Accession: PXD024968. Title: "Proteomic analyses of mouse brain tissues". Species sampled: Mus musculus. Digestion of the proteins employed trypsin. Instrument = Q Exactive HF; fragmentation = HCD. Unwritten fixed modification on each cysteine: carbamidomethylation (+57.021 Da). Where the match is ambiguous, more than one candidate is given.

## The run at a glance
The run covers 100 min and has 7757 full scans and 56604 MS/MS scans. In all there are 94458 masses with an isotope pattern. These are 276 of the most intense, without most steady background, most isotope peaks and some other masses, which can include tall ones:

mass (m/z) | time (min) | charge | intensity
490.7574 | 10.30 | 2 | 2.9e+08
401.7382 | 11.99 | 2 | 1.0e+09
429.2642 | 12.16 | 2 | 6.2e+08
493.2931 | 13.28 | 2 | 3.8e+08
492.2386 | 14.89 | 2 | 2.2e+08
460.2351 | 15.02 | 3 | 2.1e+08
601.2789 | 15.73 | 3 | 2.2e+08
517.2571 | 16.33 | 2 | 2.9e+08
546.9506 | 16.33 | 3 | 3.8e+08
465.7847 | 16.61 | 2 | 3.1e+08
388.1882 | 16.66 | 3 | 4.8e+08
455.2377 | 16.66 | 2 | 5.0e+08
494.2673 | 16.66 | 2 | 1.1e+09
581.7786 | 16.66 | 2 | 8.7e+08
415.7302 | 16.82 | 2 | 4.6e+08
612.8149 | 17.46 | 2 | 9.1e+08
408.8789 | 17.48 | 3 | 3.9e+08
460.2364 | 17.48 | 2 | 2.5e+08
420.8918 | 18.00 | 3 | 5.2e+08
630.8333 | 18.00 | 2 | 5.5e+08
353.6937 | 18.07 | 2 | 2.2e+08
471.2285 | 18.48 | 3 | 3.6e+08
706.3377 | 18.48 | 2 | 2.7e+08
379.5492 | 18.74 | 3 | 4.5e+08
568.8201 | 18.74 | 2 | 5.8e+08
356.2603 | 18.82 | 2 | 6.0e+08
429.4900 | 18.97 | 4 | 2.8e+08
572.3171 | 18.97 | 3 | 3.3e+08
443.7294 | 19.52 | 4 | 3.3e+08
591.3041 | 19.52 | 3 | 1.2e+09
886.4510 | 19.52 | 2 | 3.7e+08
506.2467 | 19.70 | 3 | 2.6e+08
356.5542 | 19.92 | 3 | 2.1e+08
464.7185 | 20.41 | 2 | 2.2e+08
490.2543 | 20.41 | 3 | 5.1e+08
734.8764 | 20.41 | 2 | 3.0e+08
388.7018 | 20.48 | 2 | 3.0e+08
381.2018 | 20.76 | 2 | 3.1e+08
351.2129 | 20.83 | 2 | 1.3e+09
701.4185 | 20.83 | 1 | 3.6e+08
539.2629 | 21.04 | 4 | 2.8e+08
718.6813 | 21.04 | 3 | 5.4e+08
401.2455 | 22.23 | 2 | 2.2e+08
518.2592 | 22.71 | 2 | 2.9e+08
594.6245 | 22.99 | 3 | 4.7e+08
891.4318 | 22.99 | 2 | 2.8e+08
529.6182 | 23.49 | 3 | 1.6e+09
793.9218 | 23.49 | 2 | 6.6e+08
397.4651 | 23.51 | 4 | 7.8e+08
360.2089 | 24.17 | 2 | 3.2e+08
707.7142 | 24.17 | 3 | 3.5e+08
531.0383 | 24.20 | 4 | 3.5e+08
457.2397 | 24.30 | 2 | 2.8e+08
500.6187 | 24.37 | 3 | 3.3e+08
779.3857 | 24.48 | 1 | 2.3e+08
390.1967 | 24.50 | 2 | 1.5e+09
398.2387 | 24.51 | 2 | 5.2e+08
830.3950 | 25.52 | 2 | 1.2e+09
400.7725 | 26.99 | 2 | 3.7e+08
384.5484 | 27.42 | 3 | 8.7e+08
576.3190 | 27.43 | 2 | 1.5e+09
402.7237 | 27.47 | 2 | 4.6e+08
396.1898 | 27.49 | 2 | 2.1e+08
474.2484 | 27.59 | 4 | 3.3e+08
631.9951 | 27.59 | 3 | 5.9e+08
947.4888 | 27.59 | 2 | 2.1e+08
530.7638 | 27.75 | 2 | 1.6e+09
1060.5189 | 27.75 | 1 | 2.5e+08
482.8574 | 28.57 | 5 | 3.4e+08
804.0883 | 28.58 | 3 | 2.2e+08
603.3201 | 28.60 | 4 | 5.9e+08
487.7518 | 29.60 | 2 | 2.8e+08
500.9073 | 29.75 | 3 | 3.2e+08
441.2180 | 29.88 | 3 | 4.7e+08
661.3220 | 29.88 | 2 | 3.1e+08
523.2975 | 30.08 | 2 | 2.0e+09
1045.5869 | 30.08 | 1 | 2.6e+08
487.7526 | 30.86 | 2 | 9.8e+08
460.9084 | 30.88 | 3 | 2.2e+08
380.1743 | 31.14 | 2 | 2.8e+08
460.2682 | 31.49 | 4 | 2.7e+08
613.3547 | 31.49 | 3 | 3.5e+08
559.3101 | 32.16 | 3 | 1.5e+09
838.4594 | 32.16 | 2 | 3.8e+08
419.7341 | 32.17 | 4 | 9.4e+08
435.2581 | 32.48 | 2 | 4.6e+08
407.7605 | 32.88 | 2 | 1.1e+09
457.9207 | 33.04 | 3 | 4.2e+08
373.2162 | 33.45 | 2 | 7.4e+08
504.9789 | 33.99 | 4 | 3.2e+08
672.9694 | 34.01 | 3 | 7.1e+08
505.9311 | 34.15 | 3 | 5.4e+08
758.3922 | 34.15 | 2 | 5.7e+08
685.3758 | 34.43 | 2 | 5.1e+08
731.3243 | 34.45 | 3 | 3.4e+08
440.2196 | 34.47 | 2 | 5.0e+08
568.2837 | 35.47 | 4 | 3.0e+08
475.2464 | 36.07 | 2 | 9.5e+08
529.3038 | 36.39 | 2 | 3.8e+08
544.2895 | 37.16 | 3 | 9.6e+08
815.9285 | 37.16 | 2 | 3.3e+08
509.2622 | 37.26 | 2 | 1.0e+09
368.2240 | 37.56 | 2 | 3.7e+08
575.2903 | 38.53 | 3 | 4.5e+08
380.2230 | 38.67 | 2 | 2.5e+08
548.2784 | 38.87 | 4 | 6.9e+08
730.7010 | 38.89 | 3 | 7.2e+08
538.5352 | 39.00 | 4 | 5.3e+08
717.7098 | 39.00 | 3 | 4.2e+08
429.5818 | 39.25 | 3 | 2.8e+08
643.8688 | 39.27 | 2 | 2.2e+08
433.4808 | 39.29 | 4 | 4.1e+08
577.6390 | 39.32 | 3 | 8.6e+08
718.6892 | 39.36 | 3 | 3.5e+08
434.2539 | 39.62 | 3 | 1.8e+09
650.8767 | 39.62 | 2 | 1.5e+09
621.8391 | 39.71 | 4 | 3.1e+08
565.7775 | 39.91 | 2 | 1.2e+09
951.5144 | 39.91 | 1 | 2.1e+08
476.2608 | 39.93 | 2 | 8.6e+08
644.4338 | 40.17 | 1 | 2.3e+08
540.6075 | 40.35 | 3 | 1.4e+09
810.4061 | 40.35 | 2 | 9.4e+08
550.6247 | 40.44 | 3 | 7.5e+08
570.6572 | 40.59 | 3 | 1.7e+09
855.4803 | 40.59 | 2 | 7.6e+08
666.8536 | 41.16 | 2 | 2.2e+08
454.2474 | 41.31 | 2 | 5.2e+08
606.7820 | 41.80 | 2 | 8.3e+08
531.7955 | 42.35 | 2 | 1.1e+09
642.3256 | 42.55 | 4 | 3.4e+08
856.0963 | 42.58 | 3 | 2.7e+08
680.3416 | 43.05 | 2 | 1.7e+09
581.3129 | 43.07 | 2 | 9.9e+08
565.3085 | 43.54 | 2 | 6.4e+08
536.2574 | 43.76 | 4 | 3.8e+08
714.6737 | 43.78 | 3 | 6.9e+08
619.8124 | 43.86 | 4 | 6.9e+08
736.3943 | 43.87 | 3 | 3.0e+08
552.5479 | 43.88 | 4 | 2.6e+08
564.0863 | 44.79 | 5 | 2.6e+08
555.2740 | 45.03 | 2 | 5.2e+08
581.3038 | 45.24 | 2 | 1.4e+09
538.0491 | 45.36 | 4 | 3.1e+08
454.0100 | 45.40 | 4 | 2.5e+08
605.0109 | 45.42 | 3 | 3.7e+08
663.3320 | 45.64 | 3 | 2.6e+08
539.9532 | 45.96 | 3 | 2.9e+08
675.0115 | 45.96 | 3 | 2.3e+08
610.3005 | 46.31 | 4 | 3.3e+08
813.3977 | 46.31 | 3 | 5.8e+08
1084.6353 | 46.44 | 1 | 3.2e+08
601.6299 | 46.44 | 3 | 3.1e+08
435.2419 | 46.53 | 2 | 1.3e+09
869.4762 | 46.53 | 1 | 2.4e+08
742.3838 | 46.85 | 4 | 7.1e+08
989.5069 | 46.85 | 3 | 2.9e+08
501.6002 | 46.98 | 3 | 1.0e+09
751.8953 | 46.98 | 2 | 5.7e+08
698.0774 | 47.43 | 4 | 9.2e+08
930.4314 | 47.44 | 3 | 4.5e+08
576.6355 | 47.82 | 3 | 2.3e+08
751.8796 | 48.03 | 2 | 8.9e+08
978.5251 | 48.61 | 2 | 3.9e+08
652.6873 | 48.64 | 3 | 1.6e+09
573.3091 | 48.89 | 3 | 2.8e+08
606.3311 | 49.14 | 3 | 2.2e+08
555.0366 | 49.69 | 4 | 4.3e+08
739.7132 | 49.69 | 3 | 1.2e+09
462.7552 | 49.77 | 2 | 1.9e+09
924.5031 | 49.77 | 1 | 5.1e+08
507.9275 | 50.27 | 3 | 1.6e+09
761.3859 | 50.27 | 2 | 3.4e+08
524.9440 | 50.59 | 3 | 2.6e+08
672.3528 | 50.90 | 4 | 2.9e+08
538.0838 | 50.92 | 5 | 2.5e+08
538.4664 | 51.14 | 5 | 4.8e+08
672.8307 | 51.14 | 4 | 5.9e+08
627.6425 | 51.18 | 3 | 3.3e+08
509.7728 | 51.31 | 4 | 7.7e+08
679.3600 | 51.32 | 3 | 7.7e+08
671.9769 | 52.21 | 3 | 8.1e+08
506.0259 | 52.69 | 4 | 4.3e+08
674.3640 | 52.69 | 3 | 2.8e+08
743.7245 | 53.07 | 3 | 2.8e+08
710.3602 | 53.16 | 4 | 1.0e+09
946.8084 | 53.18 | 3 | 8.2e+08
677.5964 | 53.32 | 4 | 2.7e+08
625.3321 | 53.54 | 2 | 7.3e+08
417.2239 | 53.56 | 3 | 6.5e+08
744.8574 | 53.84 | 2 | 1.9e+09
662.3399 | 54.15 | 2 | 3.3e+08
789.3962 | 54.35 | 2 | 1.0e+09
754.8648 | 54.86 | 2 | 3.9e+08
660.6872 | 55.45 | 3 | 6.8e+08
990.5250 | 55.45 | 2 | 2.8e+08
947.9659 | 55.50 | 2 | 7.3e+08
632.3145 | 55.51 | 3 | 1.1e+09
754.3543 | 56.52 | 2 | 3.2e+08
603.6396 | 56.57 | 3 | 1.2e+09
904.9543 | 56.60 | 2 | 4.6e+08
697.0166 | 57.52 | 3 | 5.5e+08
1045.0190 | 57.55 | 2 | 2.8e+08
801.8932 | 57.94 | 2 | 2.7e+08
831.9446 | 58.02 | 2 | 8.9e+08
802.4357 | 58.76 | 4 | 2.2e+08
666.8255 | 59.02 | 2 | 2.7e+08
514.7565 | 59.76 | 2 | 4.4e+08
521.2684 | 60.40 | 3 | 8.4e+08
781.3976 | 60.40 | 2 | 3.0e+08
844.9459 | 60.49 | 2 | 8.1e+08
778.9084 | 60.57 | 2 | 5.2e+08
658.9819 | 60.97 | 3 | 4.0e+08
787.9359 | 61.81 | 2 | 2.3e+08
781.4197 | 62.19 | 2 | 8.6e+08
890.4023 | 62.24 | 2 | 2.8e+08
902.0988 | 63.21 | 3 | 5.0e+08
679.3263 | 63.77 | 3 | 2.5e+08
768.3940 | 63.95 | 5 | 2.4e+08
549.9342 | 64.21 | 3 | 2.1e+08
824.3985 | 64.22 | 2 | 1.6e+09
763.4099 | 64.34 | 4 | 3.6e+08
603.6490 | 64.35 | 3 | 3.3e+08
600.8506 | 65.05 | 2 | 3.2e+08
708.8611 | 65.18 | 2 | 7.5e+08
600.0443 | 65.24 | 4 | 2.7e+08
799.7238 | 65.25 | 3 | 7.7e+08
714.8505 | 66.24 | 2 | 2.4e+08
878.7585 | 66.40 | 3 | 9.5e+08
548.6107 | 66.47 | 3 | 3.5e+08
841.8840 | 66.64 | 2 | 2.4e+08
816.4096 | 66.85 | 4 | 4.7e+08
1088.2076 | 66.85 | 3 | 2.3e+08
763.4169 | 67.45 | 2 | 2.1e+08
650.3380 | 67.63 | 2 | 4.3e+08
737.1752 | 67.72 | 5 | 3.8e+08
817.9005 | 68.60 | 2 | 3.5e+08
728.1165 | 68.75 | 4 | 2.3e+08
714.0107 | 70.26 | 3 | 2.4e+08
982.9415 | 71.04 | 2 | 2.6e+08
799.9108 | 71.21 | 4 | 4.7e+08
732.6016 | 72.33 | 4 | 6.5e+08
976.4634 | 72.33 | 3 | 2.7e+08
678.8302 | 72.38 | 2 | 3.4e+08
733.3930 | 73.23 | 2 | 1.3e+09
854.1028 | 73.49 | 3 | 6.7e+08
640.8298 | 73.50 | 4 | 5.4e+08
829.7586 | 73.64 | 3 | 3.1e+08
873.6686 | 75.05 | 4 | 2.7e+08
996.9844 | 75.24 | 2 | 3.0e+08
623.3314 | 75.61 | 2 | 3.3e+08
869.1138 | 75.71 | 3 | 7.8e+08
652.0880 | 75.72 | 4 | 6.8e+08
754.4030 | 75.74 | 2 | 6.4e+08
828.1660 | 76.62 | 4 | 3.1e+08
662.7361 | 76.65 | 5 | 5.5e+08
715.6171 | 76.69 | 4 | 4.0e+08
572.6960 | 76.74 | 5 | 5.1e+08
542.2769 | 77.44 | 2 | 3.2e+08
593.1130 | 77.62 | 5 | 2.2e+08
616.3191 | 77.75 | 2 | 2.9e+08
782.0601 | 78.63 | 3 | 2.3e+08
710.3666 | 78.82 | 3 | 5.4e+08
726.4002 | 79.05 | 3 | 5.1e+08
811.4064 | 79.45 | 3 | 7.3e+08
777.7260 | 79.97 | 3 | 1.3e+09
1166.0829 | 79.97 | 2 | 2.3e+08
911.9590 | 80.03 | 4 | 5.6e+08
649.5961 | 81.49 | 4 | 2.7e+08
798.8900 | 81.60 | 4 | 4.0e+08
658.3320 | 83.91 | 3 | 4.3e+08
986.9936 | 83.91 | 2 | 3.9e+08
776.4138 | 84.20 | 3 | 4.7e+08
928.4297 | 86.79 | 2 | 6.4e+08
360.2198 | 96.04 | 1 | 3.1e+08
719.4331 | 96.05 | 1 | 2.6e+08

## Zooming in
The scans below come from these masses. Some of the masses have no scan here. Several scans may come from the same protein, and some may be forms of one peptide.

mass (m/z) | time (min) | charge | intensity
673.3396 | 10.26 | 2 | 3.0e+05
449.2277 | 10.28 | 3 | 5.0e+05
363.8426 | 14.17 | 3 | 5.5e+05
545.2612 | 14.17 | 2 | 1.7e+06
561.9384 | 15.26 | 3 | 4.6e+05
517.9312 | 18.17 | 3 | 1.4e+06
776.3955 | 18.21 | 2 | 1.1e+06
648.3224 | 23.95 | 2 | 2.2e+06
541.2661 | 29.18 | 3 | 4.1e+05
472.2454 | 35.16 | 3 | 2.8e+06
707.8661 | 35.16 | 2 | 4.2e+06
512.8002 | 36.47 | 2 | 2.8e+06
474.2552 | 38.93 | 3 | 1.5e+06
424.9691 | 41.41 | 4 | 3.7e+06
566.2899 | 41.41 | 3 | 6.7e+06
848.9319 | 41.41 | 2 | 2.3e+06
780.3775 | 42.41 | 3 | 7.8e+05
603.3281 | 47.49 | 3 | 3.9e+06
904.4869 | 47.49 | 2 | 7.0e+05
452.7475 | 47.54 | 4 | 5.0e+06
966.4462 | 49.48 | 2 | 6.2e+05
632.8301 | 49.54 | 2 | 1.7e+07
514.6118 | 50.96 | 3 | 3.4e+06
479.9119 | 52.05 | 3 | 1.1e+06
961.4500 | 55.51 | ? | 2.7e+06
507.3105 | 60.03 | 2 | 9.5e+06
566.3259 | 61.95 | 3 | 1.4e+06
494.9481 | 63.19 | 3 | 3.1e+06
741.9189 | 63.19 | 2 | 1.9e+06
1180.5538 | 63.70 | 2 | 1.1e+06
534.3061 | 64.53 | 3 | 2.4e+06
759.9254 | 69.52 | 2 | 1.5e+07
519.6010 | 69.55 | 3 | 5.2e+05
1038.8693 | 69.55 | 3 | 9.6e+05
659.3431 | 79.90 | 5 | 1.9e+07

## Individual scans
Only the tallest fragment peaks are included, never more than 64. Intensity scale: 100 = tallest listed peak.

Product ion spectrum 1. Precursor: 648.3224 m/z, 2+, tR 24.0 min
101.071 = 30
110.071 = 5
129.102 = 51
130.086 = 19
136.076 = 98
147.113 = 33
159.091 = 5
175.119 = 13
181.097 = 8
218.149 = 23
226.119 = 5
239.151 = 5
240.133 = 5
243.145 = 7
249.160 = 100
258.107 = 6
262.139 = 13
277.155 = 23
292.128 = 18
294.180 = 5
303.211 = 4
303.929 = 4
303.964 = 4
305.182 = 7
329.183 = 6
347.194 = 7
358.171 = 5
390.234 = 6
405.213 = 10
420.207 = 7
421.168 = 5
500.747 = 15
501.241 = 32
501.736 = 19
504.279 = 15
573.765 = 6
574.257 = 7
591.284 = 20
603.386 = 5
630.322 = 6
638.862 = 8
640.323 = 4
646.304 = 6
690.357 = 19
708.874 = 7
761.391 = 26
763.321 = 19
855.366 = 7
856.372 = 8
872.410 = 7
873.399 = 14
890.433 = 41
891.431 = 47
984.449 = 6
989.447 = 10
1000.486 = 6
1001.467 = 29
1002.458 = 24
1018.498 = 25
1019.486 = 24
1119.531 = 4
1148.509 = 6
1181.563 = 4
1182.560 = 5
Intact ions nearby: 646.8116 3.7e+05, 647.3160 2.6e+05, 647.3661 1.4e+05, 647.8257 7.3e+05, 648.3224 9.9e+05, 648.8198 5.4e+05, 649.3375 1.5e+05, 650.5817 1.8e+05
Ions assigned:
147.113  y1
218.149  y2
347.194  y3
763.321  y6
891.431  y7
1019.486  y8
1182.560  y9
277.155  b2
405.213  b3
129.102  y1-H2O
130.086  y1-NH3
329.183  y3-H2O
873.399  y7-H2O
1001.467  y8-H2O
1002.458  y8-NH3
501.241  y8-H2O++
501.736  y8-NH3++
630.322  b5-H2O
249.160  a2
292.128  int(YQ)
101.071  Q immonium
136.076  Y immonium
159.091  W immonium
Proposed peptide: LYQKDWDEAK
Assignment confidence: highly likely, 90%
Also possible: none
Likely co-fragmented peptide: LYQEAWNKDK, charge 2, m/z 647.82; its peaks: y2 262.139, y3 390.234, y4 504.279, y5 690.357, y6 761.391, y7 890.433, y8 1018.498, y9 1181.563

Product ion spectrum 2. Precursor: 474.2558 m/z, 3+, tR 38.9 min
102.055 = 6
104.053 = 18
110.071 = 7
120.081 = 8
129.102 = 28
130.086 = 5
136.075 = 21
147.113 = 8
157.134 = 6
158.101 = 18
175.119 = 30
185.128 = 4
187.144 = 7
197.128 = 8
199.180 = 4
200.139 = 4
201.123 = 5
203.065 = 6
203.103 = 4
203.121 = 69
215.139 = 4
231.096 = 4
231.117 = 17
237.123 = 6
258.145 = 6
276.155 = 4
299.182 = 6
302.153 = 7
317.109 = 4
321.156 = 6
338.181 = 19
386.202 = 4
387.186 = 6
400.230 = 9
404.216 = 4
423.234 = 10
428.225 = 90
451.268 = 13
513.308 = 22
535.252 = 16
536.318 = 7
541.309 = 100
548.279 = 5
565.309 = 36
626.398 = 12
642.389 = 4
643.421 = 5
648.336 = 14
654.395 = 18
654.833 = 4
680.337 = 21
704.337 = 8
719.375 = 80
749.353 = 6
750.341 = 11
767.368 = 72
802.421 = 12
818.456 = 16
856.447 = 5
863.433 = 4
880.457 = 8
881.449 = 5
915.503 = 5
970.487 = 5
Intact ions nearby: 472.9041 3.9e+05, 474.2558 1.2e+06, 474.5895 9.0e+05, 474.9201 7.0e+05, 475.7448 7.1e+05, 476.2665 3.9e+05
Ions assigned:
175.119  y1
338.181  y2
451.268  y3
565.309  y4
680.337  y5
767.368  y6
880.457  y7
299.182  b3
428.225  b4
541.309  b5
654.395  b6
856.447  b8
970.487  b9
321.156  y2-NH3
548.279  y4-NH3
749.353  y6-H2O
750.341  y6-NH3
863.433  y7-NH3
400.230  a4
626.398  a6
201.123  int(LS)
203.065  int(SD)
317.109  int(SDN)
102.055  E immonium
136.075  Y immonium
Proposed peptide: RAAEILSDNIYR
Assignment confidence: almost certain, 99%
Also possible: none
Likely co-fragmented peptide: MVALMQEK, charge 2, m/z 475.24; its peaks: y1 147.113, b2 231.117, y2 276.155, b3 302.153, y3 404.216, y4 535.252, y5 648.336, y6 719.375

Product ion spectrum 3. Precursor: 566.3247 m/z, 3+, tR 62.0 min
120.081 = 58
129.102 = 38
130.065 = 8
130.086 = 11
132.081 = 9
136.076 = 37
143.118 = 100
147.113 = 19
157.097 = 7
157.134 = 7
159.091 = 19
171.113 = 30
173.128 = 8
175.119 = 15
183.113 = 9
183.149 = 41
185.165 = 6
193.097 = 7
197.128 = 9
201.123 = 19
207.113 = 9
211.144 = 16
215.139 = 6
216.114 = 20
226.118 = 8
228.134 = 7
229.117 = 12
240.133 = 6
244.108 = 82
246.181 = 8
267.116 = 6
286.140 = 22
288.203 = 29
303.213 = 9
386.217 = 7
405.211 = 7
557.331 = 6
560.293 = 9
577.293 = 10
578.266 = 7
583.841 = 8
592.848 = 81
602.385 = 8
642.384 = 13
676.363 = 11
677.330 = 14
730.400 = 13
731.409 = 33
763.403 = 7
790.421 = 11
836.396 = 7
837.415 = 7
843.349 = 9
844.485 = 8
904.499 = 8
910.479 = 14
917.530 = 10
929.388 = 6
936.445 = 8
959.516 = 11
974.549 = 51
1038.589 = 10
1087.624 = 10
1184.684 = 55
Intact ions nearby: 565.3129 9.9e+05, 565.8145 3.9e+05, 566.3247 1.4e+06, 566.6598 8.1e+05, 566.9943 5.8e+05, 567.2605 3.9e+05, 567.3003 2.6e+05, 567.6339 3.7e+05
Ions assigned:
147.113  y1
246.181  y2
602.385  y5
917.530  y8
974.549  y9
1087.624  y10
1184.684  y11
592.848  y11++
642.384  y12++
171.113  b2
228.134  b3
129.102  y1-H2O
130.086  y1-NH3
583.841  y11-H2O++
143.118  a2
159.091  W immonium
Proposed peptide: GIGWVPIGSVEVEKVK
Assignment confidence: almost certain, 99%
Also possible: none

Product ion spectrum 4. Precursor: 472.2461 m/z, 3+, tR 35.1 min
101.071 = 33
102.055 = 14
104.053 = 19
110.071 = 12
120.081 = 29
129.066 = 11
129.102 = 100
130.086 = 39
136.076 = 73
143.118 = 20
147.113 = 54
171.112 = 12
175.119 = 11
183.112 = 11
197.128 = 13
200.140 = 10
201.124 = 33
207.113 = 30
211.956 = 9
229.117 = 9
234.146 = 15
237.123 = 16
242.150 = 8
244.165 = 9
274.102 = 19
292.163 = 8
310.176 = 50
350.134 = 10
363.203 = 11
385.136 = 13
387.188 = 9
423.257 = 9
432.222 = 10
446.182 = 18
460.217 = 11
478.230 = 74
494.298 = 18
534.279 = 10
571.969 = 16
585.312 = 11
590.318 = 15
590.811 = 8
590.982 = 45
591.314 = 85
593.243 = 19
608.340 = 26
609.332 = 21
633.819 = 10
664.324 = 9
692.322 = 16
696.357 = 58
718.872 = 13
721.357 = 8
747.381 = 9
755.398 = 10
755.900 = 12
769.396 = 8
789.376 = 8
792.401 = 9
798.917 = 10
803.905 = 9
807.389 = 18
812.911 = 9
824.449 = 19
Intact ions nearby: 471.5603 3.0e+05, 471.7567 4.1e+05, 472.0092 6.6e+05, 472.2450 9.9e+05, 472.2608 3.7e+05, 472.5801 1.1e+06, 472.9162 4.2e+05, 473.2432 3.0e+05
Ions assigned:
147.113  y1
310.176  y2
423.257  y3
494.298  y4
696.357  y6
200.140  b2
363.203  b3
478.230  b4
591.314  b5
129.102  y1-H2O
130.086  y1-NH3
292.163  y2-H2O
807.389  y7-NH3
183.112  b2-NH3
460.217  b4-H2O
789.376  b7-NH3
201.124  int(DL-CO)
229.117  int(DL)
242.150  int(LQ)
274.102  int(SDA)
350.134  int(AYD)
387.188  int(SDAI)
101.071  Q immonium
136.076  Y immonium
Proposed peptide: KAYDLQSDAIYK
Assignment confidence: almost certain, 99%
Also possible: none

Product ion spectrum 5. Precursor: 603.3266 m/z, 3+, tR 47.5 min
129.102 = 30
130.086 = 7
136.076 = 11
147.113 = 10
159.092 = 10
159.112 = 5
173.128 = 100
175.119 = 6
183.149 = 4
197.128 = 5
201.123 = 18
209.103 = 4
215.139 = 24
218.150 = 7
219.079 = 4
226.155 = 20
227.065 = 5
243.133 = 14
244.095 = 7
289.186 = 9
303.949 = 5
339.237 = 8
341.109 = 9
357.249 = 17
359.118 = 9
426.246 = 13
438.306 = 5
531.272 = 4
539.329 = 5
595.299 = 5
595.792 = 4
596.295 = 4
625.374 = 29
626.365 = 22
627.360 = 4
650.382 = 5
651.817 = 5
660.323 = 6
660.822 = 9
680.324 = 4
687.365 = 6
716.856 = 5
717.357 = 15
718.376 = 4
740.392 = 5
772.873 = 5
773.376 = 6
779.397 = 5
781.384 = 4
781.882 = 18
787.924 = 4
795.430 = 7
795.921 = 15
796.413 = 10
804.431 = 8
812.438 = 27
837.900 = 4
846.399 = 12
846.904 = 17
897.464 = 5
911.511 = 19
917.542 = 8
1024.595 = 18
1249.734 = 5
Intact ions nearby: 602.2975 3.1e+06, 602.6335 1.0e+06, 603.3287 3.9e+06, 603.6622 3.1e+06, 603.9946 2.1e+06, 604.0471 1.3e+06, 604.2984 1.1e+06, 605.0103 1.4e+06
Ions assigned:
147.113  y1
218.150  y2
289.186  y3
426.246  y4
539.329  y5
626.365  y6
812.438  y7
911.511  y8
1024.595  y9
1249.734  y11
625.374  y11++
740.392  y13++
804.431  y14++
201.123  b2
897.464  b8
795.921  b14++
129.102  y1-H2O
130.086  y1-NH3
173.128  a2
209.103  int(HA)
226.155  int(PK)
244.095  int(QD)
339.237  int(PKL)
359.118  int(QDD)
438.306  int(PKLV)
159.092  W immonium
Proposed peptide: SLQDDPKLVWSIHAAK
Assignment confidence: almost certain, 99%
Also possible: none

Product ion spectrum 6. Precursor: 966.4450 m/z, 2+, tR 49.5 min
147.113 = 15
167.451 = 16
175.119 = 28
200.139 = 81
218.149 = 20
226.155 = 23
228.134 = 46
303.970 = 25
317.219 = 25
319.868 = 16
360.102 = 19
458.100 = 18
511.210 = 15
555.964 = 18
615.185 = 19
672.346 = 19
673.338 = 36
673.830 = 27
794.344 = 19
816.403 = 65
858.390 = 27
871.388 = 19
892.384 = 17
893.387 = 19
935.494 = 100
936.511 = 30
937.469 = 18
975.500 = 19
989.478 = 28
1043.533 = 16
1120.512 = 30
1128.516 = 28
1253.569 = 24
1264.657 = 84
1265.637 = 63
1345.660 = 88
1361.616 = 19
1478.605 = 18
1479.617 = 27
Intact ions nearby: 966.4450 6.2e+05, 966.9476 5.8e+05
Ions assigned:
147.113  y1
218.149  y2
317.219  y3
672.346  y6
989.478  y8
1120.512  y9
1345.660  y11
673.338  y11++
228.134  b2
1478.605  b12
893.387  b15++
200.139  a2
360.102  int(EDD)
1479.617  b12 isotope
Proposed peptide: NIEDDPKMMWSMHVAK
Assignment confidence: almost certain, 99%
Also possible: none

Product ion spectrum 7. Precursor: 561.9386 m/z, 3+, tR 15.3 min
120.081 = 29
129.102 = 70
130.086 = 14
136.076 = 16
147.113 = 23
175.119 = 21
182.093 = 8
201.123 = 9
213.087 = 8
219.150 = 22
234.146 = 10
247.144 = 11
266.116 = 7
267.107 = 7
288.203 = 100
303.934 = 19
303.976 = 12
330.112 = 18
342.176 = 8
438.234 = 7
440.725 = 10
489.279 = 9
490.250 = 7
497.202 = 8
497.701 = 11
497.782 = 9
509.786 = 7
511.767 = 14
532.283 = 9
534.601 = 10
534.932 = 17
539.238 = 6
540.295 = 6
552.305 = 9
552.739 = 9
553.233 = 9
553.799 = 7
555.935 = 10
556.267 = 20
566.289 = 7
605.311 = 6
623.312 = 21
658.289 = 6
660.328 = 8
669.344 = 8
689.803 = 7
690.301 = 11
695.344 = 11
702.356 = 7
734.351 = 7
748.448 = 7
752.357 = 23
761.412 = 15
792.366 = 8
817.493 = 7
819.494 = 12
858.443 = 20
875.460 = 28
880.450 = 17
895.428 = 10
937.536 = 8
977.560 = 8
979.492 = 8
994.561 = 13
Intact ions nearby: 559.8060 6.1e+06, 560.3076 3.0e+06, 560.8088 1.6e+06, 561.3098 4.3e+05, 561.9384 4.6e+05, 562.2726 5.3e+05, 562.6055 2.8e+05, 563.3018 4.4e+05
Ions assigned:
175.119  y1
288.203  y2
566.289  y4
623.312  y5
752.357  y6
880.450  y7
440.725  y7++
540.295  y9++
669.344  y11++
605.311  y5-H2O
734.351  y6-H2O
660.328  y11-H2O++
182.093  b2-H2O
330.112  b3-NH3
689.803  b12-H2O++
690.301  b12-NH3++
555.935  precursor-H2O+++
556.267  precursor-NH3+++
136.076  Y immonium
Proposed peptide: QAM[+15.9949]EEAKKEGYDLR
Assignment confidence: almost certain, 99%
Also possible: none

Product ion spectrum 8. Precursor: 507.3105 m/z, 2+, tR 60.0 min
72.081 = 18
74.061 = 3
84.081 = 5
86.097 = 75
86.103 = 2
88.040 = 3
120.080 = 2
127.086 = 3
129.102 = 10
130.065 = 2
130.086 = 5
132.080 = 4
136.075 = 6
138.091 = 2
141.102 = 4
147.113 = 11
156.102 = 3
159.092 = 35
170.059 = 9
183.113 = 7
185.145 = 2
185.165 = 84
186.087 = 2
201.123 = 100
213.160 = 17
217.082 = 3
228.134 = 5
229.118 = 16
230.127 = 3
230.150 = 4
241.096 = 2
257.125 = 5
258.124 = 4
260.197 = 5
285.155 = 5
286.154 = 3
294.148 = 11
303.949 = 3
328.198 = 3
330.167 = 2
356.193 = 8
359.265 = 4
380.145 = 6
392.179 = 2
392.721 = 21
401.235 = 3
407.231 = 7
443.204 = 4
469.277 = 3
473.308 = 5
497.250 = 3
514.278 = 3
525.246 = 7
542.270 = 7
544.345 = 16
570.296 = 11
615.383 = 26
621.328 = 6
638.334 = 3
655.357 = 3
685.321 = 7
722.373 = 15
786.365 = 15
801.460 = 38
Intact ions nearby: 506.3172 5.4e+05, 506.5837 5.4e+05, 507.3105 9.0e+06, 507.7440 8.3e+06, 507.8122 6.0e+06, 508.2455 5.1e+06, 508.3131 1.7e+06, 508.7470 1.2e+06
Ions assigned:
147.113  y1
260.197  y2
359.265  y3
473.308  y4
544.345  y5
615.383  y6
801.460  y7
401.235  y7++
213.160  b2
655.357  b6
129.102  y1-H2O
130.086  y1-NH3
392.721  y7-NH3++
638.334  b6-NH3
185.165  a2
186.087  int(AN)
230.127  int(WA-CO)
257.125  int(AAN)
258.124  int(WA)
285.155  int(ANV)
286.154  int(VW)
356.193  int(AANV)
443.204  int(WAAN)
72.081  V immonium
84.081  K-NH3 immonium
86.097  L/I immonium
159.092  W immonium
Proposed peptide: LVWAANVLK
Assignment confidence: almost certain, 99%
Also possible: none

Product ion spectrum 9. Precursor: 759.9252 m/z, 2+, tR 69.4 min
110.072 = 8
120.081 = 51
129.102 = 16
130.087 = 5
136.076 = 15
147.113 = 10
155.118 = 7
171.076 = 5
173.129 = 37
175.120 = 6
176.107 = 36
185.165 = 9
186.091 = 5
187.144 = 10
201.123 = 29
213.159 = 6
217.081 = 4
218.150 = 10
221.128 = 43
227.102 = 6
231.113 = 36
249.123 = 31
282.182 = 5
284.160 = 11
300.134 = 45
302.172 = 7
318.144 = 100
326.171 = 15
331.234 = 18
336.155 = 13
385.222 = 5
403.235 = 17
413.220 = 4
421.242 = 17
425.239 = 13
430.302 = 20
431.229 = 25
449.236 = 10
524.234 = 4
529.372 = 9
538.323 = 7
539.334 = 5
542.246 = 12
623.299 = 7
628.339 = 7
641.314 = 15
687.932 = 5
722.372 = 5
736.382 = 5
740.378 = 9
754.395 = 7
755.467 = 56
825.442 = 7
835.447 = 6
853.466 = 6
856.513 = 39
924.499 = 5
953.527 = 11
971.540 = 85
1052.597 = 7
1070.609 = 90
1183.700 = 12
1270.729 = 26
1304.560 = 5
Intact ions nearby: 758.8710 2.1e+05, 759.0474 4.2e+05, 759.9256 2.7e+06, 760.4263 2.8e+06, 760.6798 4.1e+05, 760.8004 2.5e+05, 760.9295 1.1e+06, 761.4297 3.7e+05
Ions assigned:
147.113  y1
218.150  y2
331.234  y3
430.302  y4
529.372  y5
755.467  y7
856.513  y8
971.540  y9
1070.609  y10
1183.700  y11
1270.729  y12
249.123  b2
336.155  b3
449.236  b4
129.102  y1-H2O
130.087  y1-NH3
201.123  y2-NH3
953.527  y9-H2O
1052.597  y10-H2O
231.113  b2-H2O
318.144  b3-H2O
431.229  b4-H2O
221.128  a2
421.242  a4
185.165  int(IV-CO)
213.159  int(IV)
217.081  int(DT)
227.102  int(PE)
284.160  int(TSI-H2O)
302.172  int(TSI)
326.171  int(PEV)
425.239  int(PEVV)
538.323  int(PEVVL)
120.081  F immonium
Proposed peptide: FTSIVDTPEVVLAK
Assignment confidence: almost certain, 99%
Also possible: none

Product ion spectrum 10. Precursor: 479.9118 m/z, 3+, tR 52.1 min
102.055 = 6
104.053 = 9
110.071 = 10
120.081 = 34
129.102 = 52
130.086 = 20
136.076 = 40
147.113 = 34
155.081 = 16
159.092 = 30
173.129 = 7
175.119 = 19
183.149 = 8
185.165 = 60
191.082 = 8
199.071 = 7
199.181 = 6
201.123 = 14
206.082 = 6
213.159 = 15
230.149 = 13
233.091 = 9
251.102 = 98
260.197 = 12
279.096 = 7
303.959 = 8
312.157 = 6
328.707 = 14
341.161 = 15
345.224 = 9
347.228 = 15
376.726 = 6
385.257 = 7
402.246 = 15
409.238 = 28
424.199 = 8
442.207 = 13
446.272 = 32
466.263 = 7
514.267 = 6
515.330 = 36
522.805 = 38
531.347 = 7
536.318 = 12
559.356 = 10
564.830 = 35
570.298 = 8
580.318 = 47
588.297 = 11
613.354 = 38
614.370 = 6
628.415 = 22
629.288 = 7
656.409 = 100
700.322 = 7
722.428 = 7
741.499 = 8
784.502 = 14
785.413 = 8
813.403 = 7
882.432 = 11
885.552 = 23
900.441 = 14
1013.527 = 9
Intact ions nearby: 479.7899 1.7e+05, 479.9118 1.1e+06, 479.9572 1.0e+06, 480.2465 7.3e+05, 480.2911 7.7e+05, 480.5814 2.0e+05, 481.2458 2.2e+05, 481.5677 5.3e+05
Ions assigned:
147.113  y1
260.197  y2
347.228  y3
531.347  y5
466.263  y8++
522.805  y9++
580.318  y10++
279.096  b2
129.102  y1-H2O
130.086  y1-NH3
251.102  a2
102.055  E immonium
136.076  Y immonium
Proposed peptide: DYDLREDAISIK
Assignment confidence: almost certain, 99%
Also possible: none
Likely co-fragmented peptide: LVPGWTKPITIGR, charge 3, m/z 479.96; its peaks: y1 175.119, b2 213.159, y3 345.224, y4 446.272, y5 559.356, y6 656.409, y7 784.502, y8 885.552

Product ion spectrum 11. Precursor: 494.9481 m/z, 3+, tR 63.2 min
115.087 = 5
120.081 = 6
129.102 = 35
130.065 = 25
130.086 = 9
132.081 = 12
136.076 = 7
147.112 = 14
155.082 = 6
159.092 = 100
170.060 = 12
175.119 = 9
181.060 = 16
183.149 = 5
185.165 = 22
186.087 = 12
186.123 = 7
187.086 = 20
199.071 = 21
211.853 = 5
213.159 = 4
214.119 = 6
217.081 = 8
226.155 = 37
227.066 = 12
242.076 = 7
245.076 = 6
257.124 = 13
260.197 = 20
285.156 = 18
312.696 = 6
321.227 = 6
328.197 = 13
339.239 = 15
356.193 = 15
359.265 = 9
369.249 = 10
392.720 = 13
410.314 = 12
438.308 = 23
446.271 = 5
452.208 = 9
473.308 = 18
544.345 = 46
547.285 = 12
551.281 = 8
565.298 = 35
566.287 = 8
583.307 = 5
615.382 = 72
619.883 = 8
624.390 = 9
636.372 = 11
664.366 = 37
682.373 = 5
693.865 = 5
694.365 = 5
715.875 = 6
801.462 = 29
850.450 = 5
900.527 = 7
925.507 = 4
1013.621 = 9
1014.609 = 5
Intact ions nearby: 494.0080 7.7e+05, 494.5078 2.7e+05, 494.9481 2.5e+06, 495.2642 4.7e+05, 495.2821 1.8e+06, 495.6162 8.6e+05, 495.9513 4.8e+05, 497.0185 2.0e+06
Compared with scan 8, this peptide measures about 469.22 Da heavier. Shared peaks include scan 8's y1, y2, y3, y4, y5, y6 and y7. Shifted by that mass: that scan's b2 to 682.373 (b6 here).
Ions assigned:
147.112  y1
260.197  y2
359.265  y3
473.308  y4
544.345  y5
615.382  y6
801.462  y7
900.527  y8
1013.621  y9
619.883  y11++
245.076  b2
583.307  b5
682.373  b6
129.102  y1-H2O
130.086  y1-NH3
392.720  y7-NH3++
227.066  b2-H2O
452.208  b4-H2O
565.298  b5-H2O
566.287  b5-NH3
664.366  b6-H2O
850.450  b7-H2O
217.081  a2
185.165  int(LV-CO)
186.087  int(AN)
186.123  int(NV-CO)
213.159  int(LV)
214.119  int(NV)
226.155  int(PK)
257.124  int(AAN)
285.156  int(ANV)
339.239  int(PKL)
356.193  int(AANV)
438.308  int(PKLV)
624.390  int(PKLVW)
159.092  W immonium
Proposed peptide: EDPKLVWAANVLK
Assignment confidence: almost certain, 99%
Also possible: none

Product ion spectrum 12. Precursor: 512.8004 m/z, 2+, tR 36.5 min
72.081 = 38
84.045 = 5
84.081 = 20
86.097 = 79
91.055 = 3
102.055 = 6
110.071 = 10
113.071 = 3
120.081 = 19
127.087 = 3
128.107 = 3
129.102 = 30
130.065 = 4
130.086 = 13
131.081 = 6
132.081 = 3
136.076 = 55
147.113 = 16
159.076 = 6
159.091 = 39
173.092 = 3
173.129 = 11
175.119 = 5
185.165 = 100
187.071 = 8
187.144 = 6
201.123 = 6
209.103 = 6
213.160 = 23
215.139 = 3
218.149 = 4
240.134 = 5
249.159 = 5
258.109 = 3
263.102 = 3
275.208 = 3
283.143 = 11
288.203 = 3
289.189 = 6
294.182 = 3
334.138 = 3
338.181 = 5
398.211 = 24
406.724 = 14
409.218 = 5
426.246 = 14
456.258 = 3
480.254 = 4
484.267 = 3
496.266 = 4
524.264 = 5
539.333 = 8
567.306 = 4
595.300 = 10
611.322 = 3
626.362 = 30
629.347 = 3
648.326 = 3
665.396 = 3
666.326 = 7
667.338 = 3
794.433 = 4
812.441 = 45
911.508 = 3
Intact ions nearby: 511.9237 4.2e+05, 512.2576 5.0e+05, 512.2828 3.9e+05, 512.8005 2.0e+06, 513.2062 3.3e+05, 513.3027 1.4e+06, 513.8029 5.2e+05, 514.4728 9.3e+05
Compared with scan 5, the neutral mass is about 783.37 Da lighter. Shared peaks include scan 5's y1, y2, y3, y4, y5, y6, y7 and y8.
Ions assigned:
147.113  y1
218.149  y2
289.189  y3
426.246  y4
539.333  y5
626.362  y6
812.441  y7
406.724  y7++
911.508  y8
456.258  y8++
213.160  b2
129.102  y1-H2O
130.086  y1-NH3
201.123  y2-NH3
409.218  y4-NH3
794.433  y7-H2O
398.211  y7-NH3++
185.165  a2
209.103  int(HA)
338.181  int(SIH)
524.264  int(WSIH)
72.081  V immonium
84.081  K-NH3 immonium
86.097  L/I immonium
110.071  H immonium
159.091  W immonium
Proposed peptide: LVWSIHAAK
Assignment confidence: almost certain, 99%
Also possible: none

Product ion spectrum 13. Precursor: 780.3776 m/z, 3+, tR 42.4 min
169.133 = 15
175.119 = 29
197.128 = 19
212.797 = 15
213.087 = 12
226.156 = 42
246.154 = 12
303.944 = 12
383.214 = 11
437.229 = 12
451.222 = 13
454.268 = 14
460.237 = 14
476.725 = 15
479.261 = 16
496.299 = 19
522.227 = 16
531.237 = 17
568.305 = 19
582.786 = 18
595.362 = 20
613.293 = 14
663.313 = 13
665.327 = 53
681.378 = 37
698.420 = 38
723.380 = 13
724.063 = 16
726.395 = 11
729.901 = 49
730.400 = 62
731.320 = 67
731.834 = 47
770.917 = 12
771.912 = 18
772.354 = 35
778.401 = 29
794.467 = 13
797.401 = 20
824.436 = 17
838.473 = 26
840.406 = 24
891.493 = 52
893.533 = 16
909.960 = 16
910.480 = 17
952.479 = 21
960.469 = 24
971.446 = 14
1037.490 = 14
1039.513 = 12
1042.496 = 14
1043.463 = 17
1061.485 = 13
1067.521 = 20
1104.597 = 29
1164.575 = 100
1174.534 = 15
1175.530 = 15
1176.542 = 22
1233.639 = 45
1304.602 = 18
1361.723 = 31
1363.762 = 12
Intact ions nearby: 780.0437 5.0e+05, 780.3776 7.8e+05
Ions assigned:
175.119  y1
246.154  y2
383.214  y3
496.299  y4
595.362  y5
824.436  y7
952.479  y8
1067.521  y9
1164.575  y10
582.786  y10++
451.222  b7++
531.237  b8++
1174.534  b9
1043.463  b8-H2O
522.227  b8-H2O++
1175.530  b9 isotope
1176.542  b9 2nd isotope
Proposed peptide: HPLHEWTCLPDQNDVIHAR at M+1
Assignment confidence: almost certain, 99%
Also possible: none

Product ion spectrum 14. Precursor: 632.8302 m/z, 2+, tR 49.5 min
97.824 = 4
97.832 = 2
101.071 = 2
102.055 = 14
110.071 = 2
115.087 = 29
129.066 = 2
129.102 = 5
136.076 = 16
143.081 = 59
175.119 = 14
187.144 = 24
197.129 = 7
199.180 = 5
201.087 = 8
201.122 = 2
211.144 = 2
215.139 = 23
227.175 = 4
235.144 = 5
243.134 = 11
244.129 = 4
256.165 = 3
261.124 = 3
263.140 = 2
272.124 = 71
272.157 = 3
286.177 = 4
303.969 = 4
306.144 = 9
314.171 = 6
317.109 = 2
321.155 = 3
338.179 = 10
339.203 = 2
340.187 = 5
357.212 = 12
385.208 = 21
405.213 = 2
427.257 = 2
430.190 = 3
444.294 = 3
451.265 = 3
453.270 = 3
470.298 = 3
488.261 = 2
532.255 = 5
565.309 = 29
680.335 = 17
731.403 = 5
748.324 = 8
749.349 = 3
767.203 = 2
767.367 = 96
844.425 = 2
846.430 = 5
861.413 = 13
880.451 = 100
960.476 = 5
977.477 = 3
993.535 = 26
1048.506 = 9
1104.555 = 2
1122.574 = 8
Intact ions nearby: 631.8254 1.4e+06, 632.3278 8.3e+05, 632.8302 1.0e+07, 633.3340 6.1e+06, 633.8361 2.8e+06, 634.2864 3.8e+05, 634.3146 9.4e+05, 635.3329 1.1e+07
Against scan 2, this peptide measures about 156.10 Da lighter. Shared peaks include that scan's y1, y2, y3, y4, y5, y6 and y7. Moved by the same mass: that scan's b3 to 143.081 (b2 here), b4 to 272.124 (b3 here), b5 to 385.208 (b4 here).
Ions assigned:
175.119  y1
338.179  y2
451.265  y3
565.309  y4
680.335  y5
767.367  y6
880.451  y7
993.535  y8
1122.574  y9
143.081  b2
272.124  b3
385.208  b4
321.155  y2-NH3
749.349  y6-H2O
488.261  y8-H2O++
115.087  a2
244.129  a3
357.212  a4
199.180  int(IL-CO)
201.087  int(AE)
201.122  int(LS)
215.139  int(EI-CO)
227.175  int(IL)
243.134  int(EI)
314.171  int(AEI)
317.109  int(SDN)
427.257  int(AEIL)
430.190  int(LSDN)
102.055  E immonium
136.076  Y immonium
Proposed peptide: AAEILSDNIYR
Assignment confidence: almost certain, 99%
Also possible: none

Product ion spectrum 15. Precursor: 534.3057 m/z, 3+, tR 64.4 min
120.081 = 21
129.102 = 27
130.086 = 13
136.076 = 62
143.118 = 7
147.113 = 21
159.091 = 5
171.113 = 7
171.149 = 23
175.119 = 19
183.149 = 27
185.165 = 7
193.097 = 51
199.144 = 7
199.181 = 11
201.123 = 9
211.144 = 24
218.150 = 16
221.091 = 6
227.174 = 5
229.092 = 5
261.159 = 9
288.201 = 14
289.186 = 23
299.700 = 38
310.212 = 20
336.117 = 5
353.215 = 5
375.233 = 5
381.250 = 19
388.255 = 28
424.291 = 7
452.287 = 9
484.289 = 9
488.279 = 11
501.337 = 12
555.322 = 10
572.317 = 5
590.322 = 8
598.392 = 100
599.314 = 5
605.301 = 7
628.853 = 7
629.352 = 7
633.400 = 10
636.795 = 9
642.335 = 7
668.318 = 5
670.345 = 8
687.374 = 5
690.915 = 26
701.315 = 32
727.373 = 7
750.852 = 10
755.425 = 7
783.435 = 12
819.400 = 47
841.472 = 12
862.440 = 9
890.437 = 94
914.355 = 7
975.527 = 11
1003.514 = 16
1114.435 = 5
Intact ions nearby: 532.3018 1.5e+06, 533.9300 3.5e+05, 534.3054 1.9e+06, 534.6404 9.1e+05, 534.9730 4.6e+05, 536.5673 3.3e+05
Ions assigned:
147.113  y1
218.150  y2
289.186  y3
388.255  y4
501.337  y5
598.392  y6
299.700  y6++
633.400  y12++
690.915  y13++
221.091  b2
336.117  b3
605.301  b5
819.400  b7
890.437  b8
1003.514  b9
129.102  y1-H2O
130.086  y1-NH3
201.123  y2-NH3
193.097  a2
862.440  a8
975.527  a9
143.118  int(VA-CO)
171.113  int(VA)
183.149  int(IP-CO)
211.144  int(IP)
310.212  int(PIV)
381.250  int(PIVA)
452.287  int(PIVAA)
484.289  int(DLRV)
136.076  Y immonium
Proposed peptide: GYDLRVDAIPIVAAK
Assignment confidence: almost certain, 99%
Also possible: none

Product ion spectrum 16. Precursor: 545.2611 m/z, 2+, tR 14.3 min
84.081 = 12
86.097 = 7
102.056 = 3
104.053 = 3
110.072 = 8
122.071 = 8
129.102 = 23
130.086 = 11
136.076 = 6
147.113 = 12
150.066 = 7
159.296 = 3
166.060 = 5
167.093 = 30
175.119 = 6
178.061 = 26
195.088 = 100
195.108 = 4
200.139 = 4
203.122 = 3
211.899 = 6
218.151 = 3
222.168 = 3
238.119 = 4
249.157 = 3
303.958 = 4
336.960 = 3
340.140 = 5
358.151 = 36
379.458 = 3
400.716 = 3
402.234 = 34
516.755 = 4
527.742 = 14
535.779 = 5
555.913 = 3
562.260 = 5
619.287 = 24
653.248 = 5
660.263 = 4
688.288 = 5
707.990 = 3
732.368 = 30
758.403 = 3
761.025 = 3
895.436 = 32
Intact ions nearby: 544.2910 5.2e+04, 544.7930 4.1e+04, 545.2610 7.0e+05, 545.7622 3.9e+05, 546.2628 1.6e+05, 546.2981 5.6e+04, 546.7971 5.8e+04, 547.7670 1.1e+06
Ions assigned:
147.113  y1
218.151  y2
402.234  y4
562.260  y5
619.287  y6
732.368  y7
895.436  y8
516.755  y9++
195.088  b2
358.151  b3
688.288  b6
129.102  y1-H2O
130.086  y1-NH3
200.139  y2-H2O
340.140  b3-H2O
167.093  a2
84.081  K-NH3 immonium
86.097  L/I immonium
110.072  H immonium
136.076  Y immonium
Proposed peptide: GHYIGCPSAK
Assignment confidence: almost certain, 99%
Also possible: none

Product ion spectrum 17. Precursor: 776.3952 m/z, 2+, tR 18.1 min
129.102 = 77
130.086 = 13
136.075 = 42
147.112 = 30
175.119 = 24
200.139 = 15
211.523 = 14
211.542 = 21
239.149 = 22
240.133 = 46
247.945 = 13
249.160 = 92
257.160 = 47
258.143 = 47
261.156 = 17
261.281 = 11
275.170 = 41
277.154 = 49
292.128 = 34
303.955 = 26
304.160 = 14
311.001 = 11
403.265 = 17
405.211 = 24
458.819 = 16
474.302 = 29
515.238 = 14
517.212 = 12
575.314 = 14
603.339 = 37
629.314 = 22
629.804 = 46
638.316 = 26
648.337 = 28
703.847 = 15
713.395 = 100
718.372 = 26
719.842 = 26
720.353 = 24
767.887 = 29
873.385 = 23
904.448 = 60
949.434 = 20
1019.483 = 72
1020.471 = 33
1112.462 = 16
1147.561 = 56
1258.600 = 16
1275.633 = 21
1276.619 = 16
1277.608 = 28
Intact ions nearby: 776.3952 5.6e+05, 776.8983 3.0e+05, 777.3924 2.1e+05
Against scan 1, the neutral mass is about 256.15 Da heavier. The peaks in common include scan 1's b2, b3 and y1. Moved by the same mass: that scan's y2 to 474.302 (y4 here), y3 to 603.339 (y5 here), y6 to 1019.483 (y8 here), y7 to 1147.561 (y9 here), y8 to 1275.633 (y10 here).
Ions assigned:
147.112  y1
275.170  y2
403.265  y3
474.302  y4
603.339  y5
718.372  y6
904.448  y7
1019.483  y8
1147.561  y9
1275.633  y10
638.316  y10++
719.842  y11++
277.154  b2
405.211  b3
648.337  b5
949.434  b7
1277.608  b10
129.102  y1-H2O
130.086  y1-NH3
257.160  y2-H2O
258.143  y2-NH3
1258.600  y10-NH3
629.314  y10-H2O++
629.804  y10-NH3++
249.160  a2
767.887  precursor-NH3++
200.139  int(AK)
292.128  int(YQ)
136.075  Y immonium
Proposed peptide: LYQKDWDEAKQK
Assignment confidence: almost certain, 99%
Also possible: none

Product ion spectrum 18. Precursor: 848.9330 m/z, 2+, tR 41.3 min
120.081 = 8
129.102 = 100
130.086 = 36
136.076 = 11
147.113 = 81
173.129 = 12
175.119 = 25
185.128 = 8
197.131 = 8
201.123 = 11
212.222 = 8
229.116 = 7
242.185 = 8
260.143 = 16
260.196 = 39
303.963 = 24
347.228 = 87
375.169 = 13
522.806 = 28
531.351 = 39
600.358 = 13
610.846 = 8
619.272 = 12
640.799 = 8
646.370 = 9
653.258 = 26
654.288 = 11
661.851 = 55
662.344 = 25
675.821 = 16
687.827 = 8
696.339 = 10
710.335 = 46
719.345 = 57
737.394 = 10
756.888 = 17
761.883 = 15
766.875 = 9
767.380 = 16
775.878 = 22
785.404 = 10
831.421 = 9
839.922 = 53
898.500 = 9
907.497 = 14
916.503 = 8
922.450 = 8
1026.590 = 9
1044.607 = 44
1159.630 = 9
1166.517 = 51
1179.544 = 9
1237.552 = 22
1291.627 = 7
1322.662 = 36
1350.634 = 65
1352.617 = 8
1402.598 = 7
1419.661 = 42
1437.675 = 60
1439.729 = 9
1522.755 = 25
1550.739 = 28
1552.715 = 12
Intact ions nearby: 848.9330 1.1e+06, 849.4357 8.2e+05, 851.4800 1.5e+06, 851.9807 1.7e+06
Against scan 10, this peptide measures about 259.14 Da heavier. The peaks in common include scan 10's y1, y2, y3, y5 and y9++.
Ions assigned:
147.113  y1
260.196  y2
347.228  y3
531.351  y5
646.370  y6
1044.607  y9
522.806  y9++
1159.630  y10
661.851  y11++
260.143  b2
375.169  b3
653.258  b5
922.450  b7
1166.517  b9
1237.552  b10
619.272  b10++
1350.634  b11
675.821  b11++
1437.675  b12
719.345  b12++
1550.739  b13
775.878  b13++
129.102  y1-H2O
130.086  y1-NH3
242.185  y2-H2O
1026.590  y9-H2O
1419.661  b12-H2O
710.335  b12-H2O++
766.875  b13-H2O++
1522.755  a13
839.922  precursor-H2O++
173.129  int(IS-CO)
185.128  int(AI)
201.123  int(IS)
229.116  int(DL)
136.076  Y immonium
767.380  b13-H2O++ isotope
Proposed peptide: MKDYDLREDAISIK
Assignment confidence: almost certain, 99%
Also possible: none

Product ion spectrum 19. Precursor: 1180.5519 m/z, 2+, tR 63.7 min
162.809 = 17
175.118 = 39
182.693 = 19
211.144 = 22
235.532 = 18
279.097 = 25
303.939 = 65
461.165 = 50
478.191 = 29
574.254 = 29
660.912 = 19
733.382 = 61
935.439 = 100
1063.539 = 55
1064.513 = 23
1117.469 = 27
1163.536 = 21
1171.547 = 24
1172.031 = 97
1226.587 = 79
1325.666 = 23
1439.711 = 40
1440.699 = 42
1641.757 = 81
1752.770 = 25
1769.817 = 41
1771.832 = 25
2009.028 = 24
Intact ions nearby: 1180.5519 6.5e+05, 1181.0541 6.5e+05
Ions assigned:
175.118  y1
733.382  y5
935.439  y7
1063.539  y8
1226.587  y9
1325.666  y10
1439.711  y11
1641.757  y13
1769.817  y14
478.191  b4
1752.770  y14-NH3
461.165  b4-NH3
574.254  b5-NH3
1117.469  b10-NH3
1171.547  precursor-H2O++
1172.031  precursor-NH3++
279.097  int(YD)
Proposed peptide: QAYDLQSDNVYKSDLQWMR
Assignment confidence: almost certain, 99%
Also possible: none

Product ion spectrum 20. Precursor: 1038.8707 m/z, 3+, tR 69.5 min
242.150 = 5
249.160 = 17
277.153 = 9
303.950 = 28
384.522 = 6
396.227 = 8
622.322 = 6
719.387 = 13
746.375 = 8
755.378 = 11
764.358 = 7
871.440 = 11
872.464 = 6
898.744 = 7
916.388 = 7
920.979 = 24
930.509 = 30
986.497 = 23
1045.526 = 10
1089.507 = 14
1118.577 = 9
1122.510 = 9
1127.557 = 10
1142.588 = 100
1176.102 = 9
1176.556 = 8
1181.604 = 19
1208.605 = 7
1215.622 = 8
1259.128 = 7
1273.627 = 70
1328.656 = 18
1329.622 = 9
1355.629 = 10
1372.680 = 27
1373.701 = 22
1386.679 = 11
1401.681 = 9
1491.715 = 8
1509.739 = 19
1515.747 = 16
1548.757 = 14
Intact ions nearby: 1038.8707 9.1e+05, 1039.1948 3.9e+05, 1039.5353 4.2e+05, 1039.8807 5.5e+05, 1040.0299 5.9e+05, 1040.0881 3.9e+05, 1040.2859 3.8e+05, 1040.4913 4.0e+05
Ions assigned:
930.509  y8
1045.526  y9
1142.588  y10
1273.627  y11
1372.680  y12
1509.739  y13
755.378  y13++
277.153  b2
764.358  b6
1122.510  b9
746.375  b12++
871.440  b14++
920.979  b15++
986.497  b16++
1491.715  y13-H2O
249.160  a2
242.150  int(IQ)
Proposed peptide: LYTEAWDKDKIQIHVMPDTPEIMLAR at M+1
Assignment confidence: highly likely, 90%
Also possible: none

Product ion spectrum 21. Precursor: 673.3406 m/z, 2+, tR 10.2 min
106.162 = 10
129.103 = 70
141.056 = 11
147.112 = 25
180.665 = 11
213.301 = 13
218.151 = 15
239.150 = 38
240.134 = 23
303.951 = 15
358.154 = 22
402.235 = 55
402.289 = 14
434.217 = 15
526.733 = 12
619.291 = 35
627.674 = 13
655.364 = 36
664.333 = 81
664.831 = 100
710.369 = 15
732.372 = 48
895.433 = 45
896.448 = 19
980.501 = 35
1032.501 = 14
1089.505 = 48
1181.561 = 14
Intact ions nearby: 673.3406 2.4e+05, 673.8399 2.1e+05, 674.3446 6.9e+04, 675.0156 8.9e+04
Against scan 16, this peptide measures about 256.16 Da heavier. The peaks in common include that scan's y1, y2, y4, y6, y7 and y8.
Ions assigned:
147.112  y1
218.151  y2
402.235  y4
619.291  y6
732.372  y7
895.433  y8
1032.501  y9
1089.505  y10
129.103  y1-H2O
239.150  b2-H2O
240.134  b2-NH3
434.217  b4-NH3
710.369  b6-NH3
1181.561  b11-H2O
664.333  precursor-H2O++
664.831  precursor-NH3++
358.154  int(GHY)
Proposed peptide: QKGHYIGCPSAK
Assignment confidence: almost certain, 99%
Also possible: none

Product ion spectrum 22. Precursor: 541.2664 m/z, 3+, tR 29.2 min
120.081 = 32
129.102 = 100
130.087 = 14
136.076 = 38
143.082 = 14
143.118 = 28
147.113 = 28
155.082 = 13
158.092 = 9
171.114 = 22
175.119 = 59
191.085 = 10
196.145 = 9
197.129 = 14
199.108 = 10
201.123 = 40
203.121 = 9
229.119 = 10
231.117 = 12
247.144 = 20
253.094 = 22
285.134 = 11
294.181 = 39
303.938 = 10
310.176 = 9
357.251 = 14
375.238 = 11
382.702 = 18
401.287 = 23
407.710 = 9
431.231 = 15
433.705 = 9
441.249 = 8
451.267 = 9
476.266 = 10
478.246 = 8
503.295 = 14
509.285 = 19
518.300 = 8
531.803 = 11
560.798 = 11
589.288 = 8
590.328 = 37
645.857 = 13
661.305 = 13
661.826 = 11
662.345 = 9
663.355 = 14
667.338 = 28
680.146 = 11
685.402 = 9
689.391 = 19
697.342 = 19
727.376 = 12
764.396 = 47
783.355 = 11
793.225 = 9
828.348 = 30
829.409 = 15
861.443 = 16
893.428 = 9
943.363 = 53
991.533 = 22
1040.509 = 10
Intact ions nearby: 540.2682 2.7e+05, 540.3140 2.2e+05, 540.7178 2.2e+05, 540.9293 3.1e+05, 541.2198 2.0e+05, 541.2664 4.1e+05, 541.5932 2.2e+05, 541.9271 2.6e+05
Ions assigned:
175.119  y1
560.798  y8++
661.826  y10++
697.342  y11++
229.119  b2
158.092  y1-NH3
201.123  a2
136.076  Y immonium
Proposed peptide: DIASDYKYKEAYR
Assignment confidence: highly likely, 90%
Also possible: none

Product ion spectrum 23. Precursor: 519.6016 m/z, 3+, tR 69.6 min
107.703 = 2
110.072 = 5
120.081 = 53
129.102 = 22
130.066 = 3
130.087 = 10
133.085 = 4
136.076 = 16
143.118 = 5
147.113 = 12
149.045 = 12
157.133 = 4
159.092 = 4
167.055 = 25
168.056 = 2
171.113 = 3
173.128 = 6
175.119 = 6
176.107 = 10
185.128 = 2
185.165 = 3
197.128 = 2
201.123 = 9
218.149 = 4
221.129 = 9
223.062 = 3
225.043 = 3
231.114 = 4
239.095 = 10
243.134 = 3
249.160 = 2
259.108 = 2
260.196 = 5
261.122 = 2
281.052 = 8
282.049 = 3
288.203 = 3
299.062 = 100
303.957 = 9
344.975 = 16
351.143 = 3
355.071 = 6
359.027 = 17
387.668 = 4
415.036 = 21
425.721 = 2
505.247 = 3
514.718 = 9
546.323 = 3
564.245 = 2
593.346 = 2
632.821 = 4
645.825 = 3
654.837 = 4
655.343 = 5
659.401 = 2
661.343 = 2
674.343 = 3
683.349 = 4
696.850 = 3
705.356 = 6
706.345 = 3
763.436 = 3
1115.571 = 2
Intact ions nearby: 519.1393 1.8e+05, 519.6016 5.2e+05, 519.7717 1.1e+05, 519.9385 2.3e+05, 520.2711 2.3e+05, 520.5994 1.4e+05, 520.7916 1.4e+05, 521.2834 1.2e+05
Ions assigned:
147.113  y1
218.149  y2
505.247  y9++
654.837  y12++
705.356  y13++
129.102  y1-H2O
130.087  y1-NH3
201.123  y2-NH3
645.825  y12-H2O++
696.850  y13-NH3++
231.114  b2-H2O
221.129  a2
120.081  F immonium
655.343  y12++ isotope
Proposed peptide: FTSIVDTPEVVLAK and a calcium ion in place of two protons (+37.947 Da), position not fixed by the fragments
Assignment confidence: about even, 40%
Also possible: none

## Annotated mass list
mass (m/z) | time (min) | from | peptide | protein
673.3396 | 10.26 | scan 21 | QKGHYIGCPSAK | Neb
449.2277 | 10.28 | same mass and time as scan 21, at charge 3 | QKGHYIGCPSAK | Neb
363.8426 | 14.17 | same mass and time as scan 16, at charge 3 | GHYIGCPSAK | Neb
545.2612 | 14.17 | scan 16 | GHYIGCPSAK | Neb
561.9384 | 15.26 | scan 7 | QAM[+15.9949]EEAKKEGYDLR | Neb
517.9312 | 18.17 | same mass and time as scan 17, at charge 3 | LYQKDWDEAKQK | Neb
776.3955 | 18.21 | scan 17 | LYQKDWDEAKQK | Neb
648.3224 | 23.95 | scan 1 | LYQKDWDEAK | Neb
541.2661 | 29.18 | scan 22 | DIASDYKYKEAYR | Neb
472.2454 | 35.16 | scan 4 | KAYDLQSDAIYK | Neb
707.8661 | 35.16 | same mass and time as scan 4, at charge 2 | KAYDLQSDAIYK | Neb
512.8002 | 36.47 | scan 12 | LVWSIHAAK | Neb
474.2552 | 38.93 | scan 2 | RAAEILSDNIYR | Neb
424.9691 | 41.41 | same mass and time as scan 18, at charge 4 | MKDYDLREDAISIK | Neb
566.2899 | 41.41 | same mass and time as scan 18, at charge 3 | MKDYDLREDAISIK | Neb
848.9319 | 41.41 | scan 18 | MKDYDLREDAISIK | Neb
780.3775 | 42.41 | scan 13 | HPLHEWTCLPDQNDVIHAR at M+1 | Neb
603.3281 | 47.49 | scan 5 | SLQDDPKLVWSIHAAK | Neb
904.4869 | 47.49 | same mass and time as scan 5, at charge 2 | SLQDDPKLVWSIHAAK | Neb
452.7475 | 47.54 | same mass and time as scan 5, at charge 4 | SLQDDPKLVWSIHAAK | Neb
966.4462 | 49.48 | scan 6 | NIEDDPKMMWSMHVAK | Neb
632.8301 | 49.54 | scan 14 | AAEILSDNIYR | Neb
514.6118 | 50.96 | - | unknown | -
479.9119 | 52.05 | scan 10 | DYDLREDAISIK | Neb
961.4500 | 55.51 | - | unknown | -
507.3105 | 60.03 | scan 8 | LVWAANVLK | Neb
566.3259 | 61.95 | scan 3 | GIGWVPIGSVEVEKVK | Neb
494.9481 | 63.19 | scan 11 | EDPKLVWAANVLK | Neb
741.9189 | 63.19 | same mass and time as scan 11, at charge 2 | EDPKLVWAANVLK | Neb
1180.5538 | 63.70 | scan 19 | QAYDLQSDNVYKSDLQWMR | Neb
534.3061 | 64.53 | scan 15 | GYDLRVDAIPIVAAK | Neb
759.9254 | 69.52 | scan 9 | FTSIVDTPEVVLAK | Neb
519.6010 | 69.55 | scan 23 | FTSIVDTPEVVLAK and a calcium ion in place of two protons (+37.947 Da), position not fixed by the fragments (only a guess) | Neb, if the peptide is right
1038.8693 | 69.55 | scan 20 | LYTEAWDKDKIQIHVMPDTPEIMLAR at M+1 | Neb
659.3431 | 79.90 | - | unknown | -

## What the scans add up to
- Scans 1, 2, 3, 4, 5, 6, 7, 8, 9, 10, 11, 12, 13, 14, 15, 16, 17, 18, 19, 20, 21 and 22: 22 peptides of Nebulin (Neb, A0A571BF58). These scans cover residues 3107-3144, 3161-3172, 3203-3228, 3250-3264, 3291-3306, 3484-3497, 3511-3523, 3874-3889, 3977-3990, 4152-4165, 4210-4221, 4263-4278, 4497-4521 and 4584-4595 of its 7523 residues. Scan 23 may belong here too.